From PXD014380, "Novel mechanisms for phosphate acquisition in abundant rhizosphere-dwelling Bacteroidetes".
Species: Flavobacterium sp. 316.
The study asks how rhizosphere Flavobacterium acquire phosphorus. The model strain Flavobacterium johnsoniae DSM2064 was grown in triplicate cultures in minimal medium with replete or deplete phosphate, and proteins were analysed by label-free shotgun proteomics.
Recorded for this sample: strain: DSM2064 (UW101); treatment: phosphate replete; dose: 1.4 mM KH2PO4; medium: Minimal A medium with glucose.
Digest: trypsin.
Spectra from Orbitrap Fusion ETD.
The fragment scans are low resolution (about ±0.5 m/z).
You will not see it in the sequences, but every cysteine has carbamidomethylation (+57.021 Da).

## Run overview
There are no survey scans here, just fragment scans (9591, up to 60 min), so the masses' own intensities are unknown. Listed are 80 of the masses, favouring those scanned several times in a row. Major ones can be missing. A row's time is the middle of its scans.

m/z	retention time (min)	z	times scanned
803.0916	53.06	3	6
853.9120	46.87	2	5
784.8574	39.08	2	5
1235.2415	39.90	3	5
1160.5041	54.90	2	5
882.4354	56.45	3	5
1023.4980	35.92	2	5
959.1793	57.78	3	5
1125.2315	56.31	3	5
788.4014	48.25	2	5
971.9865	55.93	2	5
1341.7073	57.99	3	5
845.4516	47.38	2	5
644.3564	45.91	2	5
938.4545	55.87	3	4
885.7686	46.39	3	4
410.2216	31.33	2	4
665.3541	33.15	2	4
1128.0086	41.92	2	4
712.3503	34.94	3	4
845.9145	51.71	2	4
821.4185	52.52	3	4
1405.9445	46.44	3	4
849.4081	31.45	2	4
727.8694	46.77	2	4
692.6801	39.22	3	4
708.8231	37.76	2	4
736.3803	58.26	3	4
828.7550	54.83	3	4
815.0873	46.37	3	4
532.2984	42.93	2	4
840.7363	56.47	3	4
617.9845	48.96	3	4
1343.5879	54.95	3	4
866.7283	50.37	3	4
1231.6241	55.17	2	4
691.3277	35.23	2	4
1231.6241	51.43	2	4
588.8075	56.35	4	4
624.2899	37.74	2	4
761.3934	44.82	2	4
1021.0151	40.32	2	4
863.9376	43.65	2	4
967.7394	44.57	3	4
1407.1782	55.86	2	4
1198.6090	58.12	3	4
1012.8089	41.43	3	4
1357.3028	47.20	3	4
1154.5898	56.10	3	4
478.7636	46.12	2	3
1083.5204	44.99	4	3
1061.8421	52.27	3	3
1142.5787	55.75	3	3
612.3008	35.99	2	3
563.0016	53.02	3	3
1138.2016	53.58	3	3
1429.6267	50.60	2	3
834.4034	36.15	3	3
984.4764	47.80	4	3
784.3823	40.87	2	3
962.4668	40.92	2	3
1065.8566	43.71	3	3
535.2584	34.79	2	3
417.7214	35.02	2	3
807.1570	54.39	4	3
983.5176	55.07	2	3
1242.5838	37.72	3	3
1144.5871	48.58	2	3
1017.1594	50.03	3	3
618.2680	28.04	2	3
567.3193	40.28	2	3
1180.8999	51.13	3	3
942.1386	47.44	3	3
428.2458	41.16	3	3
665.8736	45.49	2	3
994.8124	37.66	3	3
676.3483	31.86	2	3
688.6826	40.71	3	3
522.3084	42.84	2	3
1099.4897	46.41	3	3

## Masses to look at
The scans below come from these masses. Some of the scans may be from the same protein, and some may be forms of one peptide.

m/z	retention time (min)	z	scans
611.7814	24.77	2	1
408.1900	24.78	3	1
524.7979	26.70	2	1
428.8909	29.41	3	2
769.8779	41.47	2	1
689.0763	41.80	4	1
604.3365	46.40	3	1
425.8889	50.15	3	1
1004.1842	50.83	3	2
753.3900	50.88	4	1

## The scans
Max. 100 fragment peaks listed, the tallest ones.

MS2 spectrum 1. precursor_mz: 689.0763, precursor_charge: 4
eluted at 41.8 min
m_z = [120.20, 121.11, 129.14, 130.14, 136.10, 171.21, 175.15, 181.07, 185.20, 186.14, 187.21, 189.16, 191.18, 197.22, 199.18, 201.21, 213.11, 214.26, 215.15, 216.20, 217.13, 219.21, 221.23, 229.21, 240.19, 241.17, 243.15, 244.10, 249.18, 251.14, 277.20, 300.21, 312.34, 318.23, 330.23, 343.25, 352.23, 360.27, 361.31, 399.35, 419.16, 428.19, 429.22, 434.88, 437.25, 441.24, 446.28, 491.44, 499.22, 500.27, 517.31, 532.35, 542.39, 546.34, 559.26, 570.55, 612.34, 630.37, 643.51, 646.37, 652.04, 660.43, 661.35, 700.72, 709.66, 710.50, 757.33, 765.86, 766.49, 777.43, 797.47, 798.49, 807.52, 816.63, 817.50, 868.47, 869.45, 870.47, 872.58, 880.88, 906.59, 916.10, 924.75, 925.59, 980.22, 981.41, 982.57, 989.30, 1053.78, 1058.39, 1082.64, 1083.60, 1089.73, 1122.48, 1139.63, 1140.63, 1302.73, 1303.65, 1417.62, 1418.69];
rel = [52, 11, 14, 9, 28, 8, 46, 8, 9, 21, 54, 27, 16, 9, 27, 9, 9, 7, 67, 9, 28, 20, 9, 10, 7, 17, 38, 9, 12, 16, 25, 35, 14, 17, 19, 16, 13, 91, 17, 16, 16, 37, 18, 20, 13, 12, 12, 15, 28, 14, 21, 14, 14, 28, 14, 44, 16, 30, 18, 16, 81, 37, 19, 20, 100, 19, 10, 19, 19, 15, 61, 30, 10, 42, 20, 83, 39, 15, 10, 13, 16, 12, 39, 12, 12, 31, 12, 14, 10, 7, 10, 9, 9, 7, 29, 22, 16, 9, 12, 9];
Annotation: none
Possible identities: unknown

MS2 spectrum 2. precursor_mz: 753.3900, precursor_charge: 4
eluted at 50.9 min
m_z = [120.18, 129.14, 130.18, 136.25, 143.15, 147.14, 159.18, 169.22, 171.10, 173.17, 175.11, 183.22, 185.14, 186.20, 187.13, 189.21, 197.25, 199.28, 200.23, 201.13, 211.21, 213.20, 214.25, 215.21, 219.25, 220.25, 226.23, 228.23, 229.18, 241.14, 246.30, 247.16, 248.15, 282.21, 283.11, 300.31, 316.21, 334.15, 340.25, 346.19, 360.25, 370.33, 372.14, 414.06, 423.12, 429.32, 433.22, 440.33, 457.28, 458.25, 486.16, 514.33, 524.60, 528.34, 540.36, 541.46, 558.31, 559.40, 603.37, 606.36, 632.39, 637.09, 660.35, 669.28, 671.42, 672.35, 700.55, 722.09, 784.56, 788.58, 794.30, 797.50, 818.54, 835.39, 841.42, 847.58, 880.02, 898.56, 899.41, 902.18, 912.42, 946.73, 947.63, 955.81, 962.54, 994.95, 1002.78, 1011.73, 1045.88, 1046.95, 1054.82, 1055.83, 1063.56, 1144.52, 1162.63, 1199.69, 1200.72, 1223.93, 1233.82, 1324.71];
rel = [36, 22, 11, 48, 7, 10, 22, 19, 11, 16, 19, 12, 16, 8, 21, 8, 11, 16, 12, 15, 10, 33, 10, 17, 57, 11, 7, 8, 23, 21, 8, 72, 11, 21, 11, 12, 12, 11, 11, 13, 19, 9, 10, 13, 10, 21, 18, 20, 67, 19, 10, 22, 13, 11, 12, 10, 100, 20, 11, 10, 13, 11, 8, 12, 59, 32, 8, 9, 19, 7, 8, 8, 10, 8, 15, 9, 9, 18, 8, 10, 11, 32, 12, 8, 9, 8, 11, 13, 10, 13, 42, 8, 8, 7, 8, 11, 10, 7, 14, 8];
Annotation:
| m/z | ion |
|---|---|
| 175.11 | y1+ +R |
| 360.25 | y3+ +AN |
| 457.28 | y4+ +P |
| 558.31 | y5+ +T |
| 671.42 | y6+ +I |
| 784.56 | y7+ +L |
| 898.56 | y8+ +N |
| 946.73 | y17++ |
| 1054.82 | y19++ +SE |
| 247.16 | b2+ +VF |
| 346.19 | b3+ +V |
| 433.22 | b4+ +S |
| 603.37 | b6+ +LG |
| 660.35 | b7+ +G |
| 902.18 | b19++ |
| 528.34 | b5-H2O+ |
| 700.55 | b16-H2O++ |
| 219.25 | a2+ |
| 632.39 | a7+ |
| 962.54 | a11+ |
| 229.18 | b2-H2O+ or y4++ |
| 120.18 | immonium F |
| 136.25 | immonium Y |
| 458.25 | y4+ iso1 |
| 559.40 | y5+ iso1 |
| 672.35 | y6+ iso1 |
| 899.41 | y8+ iso1 |
Possible identities:
1. VFVSLGGGSVSEGGAIRDNYFNLITPANR [99%]

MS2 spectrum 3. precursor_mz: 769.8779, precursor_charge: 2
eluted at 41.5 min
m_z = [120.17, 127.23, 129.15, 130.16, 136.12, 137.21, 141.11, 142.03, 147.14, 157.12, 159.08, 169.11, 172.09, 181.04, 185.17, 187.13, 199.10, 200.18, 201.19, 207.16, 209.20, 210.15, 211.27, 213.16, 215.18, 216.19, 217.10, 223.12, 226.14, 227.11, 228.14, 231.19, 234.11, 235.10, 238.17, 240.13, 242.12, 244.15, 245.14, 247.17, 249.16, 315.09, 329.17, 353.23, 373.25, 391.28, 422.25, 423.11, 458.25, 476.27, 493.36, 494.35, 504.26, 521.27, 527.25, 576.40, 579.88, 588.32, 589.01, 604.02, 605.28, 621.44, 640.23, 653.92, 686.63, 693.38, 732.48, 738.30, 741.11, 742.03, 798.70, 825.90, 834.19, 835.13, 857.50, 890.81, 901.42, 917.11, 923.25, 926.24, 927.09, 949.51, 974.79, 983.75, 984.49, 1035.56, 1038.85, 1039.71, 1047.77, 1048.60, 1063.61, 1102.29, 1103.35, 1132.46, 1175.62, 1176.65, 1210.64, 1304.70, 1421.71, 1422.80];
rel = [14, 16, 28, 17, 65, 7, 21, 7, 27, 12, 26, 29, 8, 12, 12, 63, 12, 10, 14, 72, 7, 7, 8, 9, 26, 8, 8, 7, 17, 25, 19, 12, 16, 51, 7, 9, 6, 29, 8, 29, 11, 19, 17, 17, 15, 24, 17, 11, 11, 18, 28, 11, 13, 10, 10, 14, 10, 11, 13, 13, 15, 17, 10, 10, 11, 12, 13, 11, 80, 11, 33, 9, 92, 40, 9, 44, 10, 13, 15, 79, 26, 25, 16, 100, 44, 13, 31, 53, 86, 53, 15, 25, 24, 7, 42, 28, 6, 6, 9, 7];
Annotation:
| m/z | ion |
|---|---|
| 147.14 | y1+ +K |
| 422.25 | y3+ +FQ |
| 493.36 | y4+ +A |
| 621.44 | y5+ +Q |
| 949.51 | y8+ +NTL |
| 1175.62 | y10+ +PE |
| 588.32 | y10++ |
| 1304.70 | y11+ +E |
| 235.10 | b2+ +AY |
| 129.15 | y1-H2O+ |
| 476.27 | y4-NH3+ |
| 901.42 | b8-NH3+ |
| 207.16 | a2+ |
| 120.17 | immonium F |
| 136.12 | immonium Y |
| 494.35 | y4+ iso1 |
| 1176.65 | y10+ iso1 |
Possible identities:
1. AYEPENTLQAFQK [99%]

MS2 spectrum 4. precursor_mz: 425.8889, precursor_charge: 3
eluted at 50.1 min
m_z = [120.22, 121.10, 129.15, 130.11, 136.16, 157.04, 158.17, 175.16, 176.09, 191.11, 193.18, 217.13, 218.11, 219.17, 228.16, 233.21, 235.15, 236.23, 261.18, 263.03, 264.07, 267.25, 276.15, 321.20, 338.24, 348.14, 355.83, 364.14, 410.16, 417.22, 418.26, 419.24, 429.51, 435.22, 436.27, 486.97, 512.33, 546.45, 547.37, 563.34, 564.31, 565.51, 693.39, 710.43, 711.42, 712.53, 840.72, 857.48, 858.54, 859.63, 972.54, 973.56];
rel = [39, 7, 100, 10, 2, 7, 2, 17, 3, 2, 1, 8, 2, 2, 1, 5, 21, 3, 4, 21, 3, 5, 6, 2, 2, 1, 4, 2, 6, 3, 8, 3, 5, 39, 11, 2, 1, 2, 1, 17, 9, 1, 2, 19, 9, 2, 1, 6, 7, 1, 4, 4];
Annotation:
| m/z | ion |
|---|---|
| 175.16 | y1+ +R |
| 338.24 | y2+ +Y |
| 435.22 | y3+ +P |
| 563.34 | y4+ +K |
| 710.43 | y5+ +F |
| 355.83 | y5++ |
| 857.48 | y6+ +F |
| 429.51 | y6++ |
| 972.54 | y7+ +D |
| 486.97 | y7++ |
| 417.22 | y3-H2O+ |
| 418.26 | y3-NH3+ |
| 129.15 | a2+ |
| 276.15 | a3+ |
| 120.22 | immonium F |
| 136.16 | immonium Y |
| 436.27 | y3+ iso1 |
| 711.42 | y5+ iso1 |
Possible identities:
1. GVFDFFKPYR [99%]

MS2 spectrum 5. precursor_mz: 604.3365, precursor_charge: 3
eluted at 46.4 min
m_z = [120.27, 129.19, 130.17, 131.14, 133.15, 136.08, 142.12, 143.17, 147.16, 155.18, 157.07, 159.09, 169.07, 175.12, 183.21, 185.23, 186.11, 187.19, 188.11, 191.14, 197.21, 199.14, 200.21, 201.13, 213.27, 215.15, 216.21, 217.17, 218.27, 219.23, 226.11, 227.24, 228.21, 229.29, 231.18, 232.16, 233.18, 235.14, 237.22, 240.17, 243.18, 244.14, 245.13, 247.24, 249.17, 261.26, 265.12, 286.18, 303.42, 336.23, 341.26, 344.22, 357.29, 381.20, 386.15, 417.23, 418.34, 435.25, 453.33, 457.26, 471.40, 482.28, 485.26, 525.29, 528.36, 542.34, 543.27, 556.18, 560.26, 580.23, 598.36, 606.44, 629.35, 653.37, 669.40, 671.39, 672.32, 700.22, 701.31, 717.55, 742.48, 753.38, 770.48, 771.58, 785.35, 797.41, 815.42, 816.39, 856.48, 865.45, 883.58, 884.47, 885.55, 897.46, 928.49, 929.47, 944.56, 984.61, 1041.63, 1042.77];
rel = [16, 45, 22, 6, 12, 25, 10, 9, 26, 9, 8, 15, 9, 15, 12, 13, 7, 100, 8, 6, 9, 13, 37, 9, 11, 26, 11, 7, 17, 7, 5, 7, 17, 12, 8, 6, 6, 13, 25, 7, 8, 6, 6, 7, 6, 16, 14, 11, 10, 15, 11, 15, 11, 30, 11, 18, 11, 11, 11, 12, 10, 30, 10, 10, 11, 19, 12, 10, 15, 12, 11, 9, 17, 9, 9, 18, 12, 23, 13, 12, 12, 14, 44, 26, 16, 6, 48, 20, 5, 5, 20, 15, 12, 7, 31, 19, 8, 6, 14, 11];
Annotation:
| m/z | ion |
|---|---|
| 147.16 | y1+ +K |
| 218.27 | y2+ +A |
| 381.20 | y3+ +Y |
| 191.14 | y3++ |
| 482.28 | y4+ +T |
| 629.35 | y5+ +F |
| 815.42 | y7+ +DA |
| 928.49 | y8+ +I |
| 1041.63 | y9+ +L |
| 215.15 | b2+ +TL |
| 286.18 | b3+ +A |
| 671.39 | b6+ +KEQ |
| 336.23 | b6++ |
| 770.48 | b7+ +V |
| 883.58 | b8+ +L |
| 129.19 | y1-H2O+ |
| 200.21 | y2-H2O+ |
| 525.29 | b5-H2O+ |
| 653.37 | b6-H2O+ |
| 865.45 | b8-H2O+ |
| 187.19 | a2+ |
| 742.48 | a7+ |
| 136.08 | immonium Y |
| 771.58 | b7+ iso1 |
| 816.39 | y7+ iso1 |
| 929.47 | y8+ iso1 |
| 1042.77 | y9+ iso1 |
Possible identities:
1. TLAKEQVLIDAFTYAK [99%]

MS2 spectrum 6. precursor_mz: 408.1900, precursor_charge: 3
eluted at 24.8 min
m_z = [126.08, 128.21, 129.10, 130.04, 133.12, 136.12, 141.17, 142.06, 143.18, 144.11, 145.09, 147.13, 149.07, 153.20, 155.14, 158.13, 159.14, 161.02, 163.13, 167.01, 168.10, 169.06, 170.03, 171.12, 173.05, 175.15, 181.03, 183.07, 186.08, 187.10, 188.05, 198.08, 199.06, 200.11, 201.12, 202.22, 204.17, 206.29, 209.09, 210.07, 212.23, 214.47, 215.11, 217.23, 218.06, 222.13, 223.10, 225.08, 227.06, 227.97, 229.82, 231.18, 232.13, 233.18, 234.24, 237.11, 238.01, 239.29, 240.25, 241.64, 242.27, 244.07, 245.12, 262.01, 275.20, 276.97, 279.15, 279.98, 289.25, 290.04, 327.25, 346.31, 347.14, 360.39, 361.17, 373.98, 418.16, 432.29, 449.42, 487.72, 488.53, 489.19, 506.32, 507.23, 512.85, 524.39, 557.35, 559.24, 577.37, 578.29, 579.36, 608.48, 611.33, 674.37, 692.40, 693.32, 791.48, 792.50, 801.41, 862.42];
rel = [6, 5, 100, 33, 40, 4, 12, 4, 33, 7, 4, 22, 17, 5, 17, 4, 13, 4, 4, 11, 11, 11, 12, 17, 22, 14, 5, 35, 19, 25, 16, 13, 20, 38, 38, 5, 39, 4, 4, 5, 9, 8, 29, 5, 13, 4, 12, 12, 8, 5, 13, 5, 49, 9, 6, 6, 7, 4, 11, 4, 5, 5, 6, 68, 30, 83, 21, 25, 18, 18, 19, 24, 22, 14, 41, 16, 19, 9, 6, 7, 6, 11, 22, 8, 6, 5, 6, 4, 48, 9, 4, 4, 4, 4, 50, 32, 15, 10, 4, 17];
Annotation:
| m/z | ion |
|---|---|
| 147.13 | y1+ +K |
| 275.20 | y2+ +K |
| 346.31 | y3+ +A |
| 506.32 | y4+ +C |
| 577.37 | y5+ +A |
| 289.25 | y5++ |
| 692.40 | y6+ +D |
| 791.48 | y7+ +V |
| 862.42 | y8+ +A |
| 232.13 | b2+ +AC |
| 361.17 | b3+ +E |
| 129.10 | y1-H2O+ |
| 674.37 | y6-H2O+ |
| 204.17 | a2+ |
| 507.23 | y4+ iso1 |
| 578.29 | y5+ iso1 |
| 792.50 | y7+ iso1 |
Possible identities:
1. ACEAVDACAKK [99%]

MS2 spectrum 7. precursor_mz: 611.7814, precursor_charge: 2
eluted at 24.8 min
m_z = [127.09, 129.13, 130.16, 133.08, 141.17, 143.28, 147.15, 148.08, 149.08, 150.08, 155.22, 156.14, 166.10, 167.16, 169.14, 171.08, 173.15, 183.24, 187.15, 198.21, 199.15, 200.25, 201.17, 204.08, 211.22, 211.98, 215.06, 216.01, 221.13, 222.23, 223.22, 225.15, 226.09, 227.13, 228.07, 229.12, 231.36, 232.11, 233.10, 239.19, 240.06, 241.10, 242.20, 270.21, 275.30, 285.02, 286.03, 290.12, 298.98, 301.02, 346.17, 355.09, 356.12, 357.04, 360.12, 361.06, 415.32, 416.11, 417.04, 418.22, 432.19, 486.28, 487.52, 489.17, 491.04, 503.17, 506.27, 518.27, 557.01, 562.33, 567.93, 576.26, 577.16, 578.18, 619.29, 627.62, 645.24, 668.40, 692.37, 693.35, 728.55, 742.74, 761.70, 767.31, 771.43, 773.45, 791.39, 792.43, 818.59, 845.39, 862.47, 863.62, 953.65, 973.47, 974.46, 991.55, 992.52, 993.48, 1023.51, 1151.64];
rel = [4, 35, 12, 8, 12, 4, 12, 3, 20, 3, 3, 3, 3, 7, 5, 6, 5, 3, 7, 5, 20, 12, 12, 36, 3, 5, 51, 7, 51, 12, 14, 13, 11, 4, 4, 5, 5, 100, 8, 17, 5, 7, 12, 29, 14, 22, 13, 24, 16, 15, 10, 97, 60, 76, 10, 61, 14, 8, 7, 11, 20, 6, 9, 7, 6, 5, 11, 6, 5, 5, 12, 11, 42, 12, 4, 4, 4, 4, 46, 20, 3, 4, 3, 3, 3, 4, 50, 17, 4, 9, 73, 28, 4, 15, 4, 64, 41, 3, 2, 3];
Same neutral mass as scan 6, in a different charge state and at about the same time. The peaks in common include scan 6's y1+, y2+, y3+, y4+, y5+, y6+, y7+ and y8+.
Annotation:
| m/z | ion |
|---|---|
| 147.15 | y1+ +K |
| 275.30 | y2+ +K |
| 346.17 | y3+ +A |
| 506.27 | y4+ +C |
| 577.16 | y5+ +A |
| 692.37 | y6+ +D |
| 791.39 | y7+ +V |
| 862.47 | y8+ +A |
| 991.55 | y9+ +E |
| 1151.64 | y10+ +C |
| 576.26 | y10++ |
| 232.11 | b2+ +AC |
| 361.06 | b3+ +E |
| 432.19 | b4+ +A |
| 129.13 | y1-H2O+ |
| 773.45 | y7-H2O+ |
| 973.47 | y9-H2O+ |
| 204.08 | a2+ |
| 578.18 | y5+ iso1 |
| 693.35 | y6+ iso1 |
| 792.43 | y7+ iso1 |
| 863.62 | y8+ iso1 |
| 992.52 | y9+ iso1 |
Possible identities:
1. ACEAVDACAKK [99%]

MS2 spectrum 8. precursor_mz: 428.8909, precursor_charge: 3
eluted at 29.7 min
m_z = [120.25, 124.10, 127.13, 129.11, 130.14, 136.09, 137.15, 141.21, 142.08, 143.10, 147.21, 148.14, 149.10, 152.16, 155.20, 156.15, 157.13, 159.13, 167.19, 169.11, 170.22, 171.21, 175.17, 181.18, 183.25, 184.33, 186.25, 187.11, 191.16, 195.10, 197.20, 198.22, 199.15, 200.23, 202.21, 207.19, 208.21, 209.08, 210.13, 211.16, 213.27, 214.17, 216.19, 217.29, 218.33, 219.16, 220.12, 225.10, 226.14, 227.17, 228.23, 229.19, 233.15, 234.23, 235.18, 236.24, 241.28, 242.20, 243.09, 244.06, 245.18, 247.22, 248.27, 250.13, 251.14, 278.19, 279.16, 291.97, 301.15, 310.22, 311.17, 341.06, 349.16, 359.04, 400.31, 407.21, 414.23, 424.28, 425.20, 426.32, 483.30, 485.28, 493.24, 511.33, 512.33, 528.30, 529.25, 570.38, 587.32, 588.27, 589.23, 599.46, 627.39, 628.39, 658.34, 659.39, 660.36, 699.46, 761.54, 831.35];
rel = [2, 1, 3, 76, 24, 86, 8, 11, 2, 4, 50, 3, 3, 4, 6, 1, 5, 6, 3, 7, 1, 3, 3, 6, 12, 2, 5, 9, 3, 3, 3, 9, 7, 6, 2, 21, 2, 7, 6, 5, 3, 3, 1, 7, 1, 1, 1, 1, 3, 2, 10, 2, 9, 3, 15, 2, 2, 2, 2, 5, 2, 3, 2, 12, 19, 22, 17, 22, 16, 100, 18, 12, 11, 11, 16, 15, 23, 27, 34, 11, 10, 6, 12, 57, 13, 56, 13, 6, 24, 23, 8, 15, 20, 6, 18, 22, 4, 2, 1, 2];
Annotation:
| m/z | ion |
|---|---|
| 147.21 | y1+ +K |
| 310.22 | y2+ +Y |
| 424.28 | y3+ +N |
| 587.32 | y4+ +Y |
| 658.34 | y5+ +A |
| 228.23 | b2+ +KV |
| 143.10 | b3++ +G |
| 414.23 | b4+ +E |
| 528.30 | b5+ +N |
| 627.39 | b6+ +V |
| 129.11 | y1-H2O+ |
| 407.21 | y3-NH3+ |
| 136.09 | immonium Y |
| 628.39 | b6+ iso1 |
Possible identities:
1. KVGENVAYNYK [99%]

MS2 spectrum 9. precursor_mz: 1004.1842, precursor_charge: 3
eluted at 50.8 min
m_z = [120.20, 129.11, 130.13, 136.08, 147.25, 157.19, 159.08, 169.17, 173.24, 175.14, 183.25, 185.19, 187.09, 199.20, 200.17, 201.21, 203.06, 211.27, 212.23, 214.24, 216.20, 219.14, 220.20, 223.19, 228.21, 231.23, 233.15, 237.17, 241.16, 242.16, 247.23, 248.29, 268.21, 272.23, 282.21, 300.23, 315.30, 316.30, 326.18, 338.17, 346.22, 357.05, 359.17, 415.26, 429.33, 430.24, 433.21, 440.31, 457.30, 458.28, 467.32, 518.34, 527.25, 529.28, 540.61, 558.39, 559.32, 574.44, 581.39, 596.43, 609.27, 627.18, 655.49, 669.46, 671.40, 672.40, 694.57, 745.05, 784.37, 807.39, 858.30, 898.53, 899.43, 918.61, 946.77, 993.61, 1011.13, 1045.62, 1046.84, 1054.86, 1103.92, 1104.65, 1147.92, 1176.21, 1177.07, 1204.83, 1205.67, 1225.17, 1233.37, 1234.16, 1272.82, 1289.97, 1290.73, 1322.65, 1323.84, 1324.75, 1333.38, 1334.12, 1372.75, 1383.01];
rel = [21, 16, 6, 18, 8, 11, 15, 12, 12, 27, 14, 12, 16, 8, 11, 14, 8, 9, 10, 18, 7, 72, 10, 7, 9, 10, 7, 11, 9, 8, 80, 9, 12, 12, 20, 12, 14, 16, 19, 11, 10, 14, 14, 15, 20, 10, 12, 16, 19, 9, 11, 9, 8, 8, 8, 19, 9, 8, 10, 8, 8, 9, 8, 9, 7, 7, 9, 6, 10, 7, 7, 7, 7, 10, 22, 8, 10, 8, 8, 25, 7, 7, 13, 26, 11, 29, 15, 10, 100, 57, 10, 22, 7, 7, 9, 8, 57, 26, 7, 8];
Same neutral mass as scan 2, in a different charge state and at about the same time. Recurring here: that scan's y1+, y4+, y5+, y6+, y7+, y8+, y17++ and y19++.
Annotation:
| m/z | ion |
|---|---|
| 175.14 | y1+ +R |
| 457.30 | y4+ +PAN |
| 558.39 | y5+ +T |
| 671.40 | y6+ +I |
| 784.37 | y7+ +L |
| 898.53 | y8+ +N |
| 1045.62 | y9+ +F |
| 1322.65 | y11+ +NY |
| 946.77 | y17++ |
| 1011.13 | y18++ +E |
| 1054.86 | y19++ +S |
| 1103.92 | y20++ +V |
| 1147.92 | y21++ +S |
| 1176.21 | y22++ +G |
| 1204.83 | y23++ +G |
| 1233.37 | y24++ +G |
| 1289.97 | y25++ +L |
| 1333.38 | y26++ +S |
| 1383.01 | y27++ +V |
| 247.23 | b2+ +VF |
| 346.22 | b3+ +V |
| 433.21 | b4+ +S |
| 157.19 | y1-H2O+ |
| 272.23 | y2-NH3+ |
| 440.31 | y4-NH3+ |
| 415.26 | b4-H2O+ |
| 219.14 | a2+ |
| 120.20 | immonium F |
| 136.08 | immonium Y |
| 559.32 | y5+ iso1 |
Possible identities:
1. VFVSLGGGSVSEGGAIRDNYFNLITPANR [99%]

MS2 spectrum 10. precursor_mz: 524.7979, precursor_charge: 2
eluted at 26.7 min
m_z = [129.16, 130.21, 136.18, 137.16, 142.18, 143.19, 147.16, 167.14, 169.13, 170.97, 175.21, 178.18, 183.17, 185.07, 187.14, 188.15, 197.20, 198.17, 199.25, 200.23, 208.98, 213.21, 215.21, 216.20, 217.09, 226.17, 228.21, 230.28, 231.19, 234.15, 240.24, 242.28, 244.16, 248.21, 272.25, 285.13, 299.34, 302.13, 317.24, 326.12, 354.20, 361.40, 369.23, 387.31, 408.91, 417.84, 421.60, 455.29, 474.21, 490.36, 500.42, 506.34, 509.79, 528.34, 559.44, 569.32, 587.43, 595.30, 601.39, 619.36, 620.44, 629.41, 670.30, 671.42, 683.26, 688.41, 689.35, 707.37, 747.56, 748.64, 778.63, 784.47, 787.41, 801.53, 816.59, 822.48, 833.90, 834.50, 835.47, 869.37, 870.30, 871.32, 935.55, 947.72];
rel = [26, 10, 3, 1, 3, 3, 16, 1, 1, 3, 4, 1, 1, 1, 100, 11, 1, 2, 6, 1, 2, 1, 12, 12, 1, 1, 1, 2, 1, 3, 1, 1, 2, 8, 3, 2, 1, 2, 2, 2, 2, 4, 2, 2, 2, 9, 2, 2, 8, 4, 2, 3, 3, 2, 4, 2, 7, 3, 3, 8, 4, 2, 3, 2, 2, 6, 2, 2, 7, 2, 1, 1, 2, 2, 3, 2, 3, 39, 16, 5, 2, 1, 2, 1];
Annotation:
| m/z | ion |
|---|---|
| 147.16 | y1+ +K |
| 248.21 | y2+ +T |
| 361.40 | y3+ +I |
| 490.36 | y4+ +E |
| 619.36 | y5+ +E |
| 747.56 | y6+ +K |
| 834.50 | y7+ +S |
| 417.84 | y7++ |
| 215.21 | b2+ +TI |
| 302.13 | b3+ +S |
| 559.44 | b5+ +KE |
| 688.41 | b6+ +E |
| 129.16 | y1-H2O+ |
| 230.28 | y2-H2O+ |
| 601.39 | y5-H2O+ |
| 816.59 | y7-H2O+ |
| 187.14 | a2+ |
| 620.44 | y5+ iso1 |
| 689.35 | b6+ iso1 |
| 748.64 | y6+ iso1 |
| 835.47 | y7+ iso1 |
Possible identities:
1. TISKEEITK [99%]

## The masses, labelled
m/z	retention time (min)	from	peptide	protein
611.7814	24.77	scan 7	ACEAVDACAKK	gpmI
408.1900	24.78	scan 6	ACEAVDACAKK	gpmI
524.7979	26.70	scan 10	TISKEEITK	Hydroxymethylglutaryl-CoA synthase (A0ABY0M2H1)
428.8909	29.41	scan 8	KVGENVAYNYK	Cysteine-rich secretory protein family protein (A0ABY0LSF8)
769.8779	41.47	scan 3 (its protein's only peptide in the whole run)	AYEPENTLQAFQK	Glycerophosphoryl diester phosphodiesterase (A0ABY0L947) (rests on one peptide)
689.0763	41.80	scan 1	unlabelled	-
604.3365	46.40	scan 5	TLAKEQVLIDAFTYAK	gpmI
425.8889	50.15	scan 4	GVFDFFKPYR	Hydroxymethylglutaryl-CoA synthase (A0ABY0M2H1)
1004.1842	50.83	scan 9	VFVSLGGGSVSEGGAIRDNYFNLITPANR	chitinase (A0A444VW43)
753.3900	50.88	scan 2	VFVSLGGGSVSEGGAIRDNYFNLITPANR	chitinase (A0A444VW43)

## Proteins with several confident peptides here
- Scans 4 and 10: 2 peptides of Hydroxymethylglutaryl-CoA synthase (SAMN02927916_4194, A0ABY0M2H1, Flavobacterium anhuiense). These scans cover residues 189-207 of its 453 residues.
- Scans 5, 6 and 7: 2 peptides of 2,3-bisphosphoglycerate-independent phosphoglycerate mutase (gpmI, A0ABY0M3L5, Flavobacterium anhuiense). These scans cover residues 89-104 and 413-423 of its 505 residues.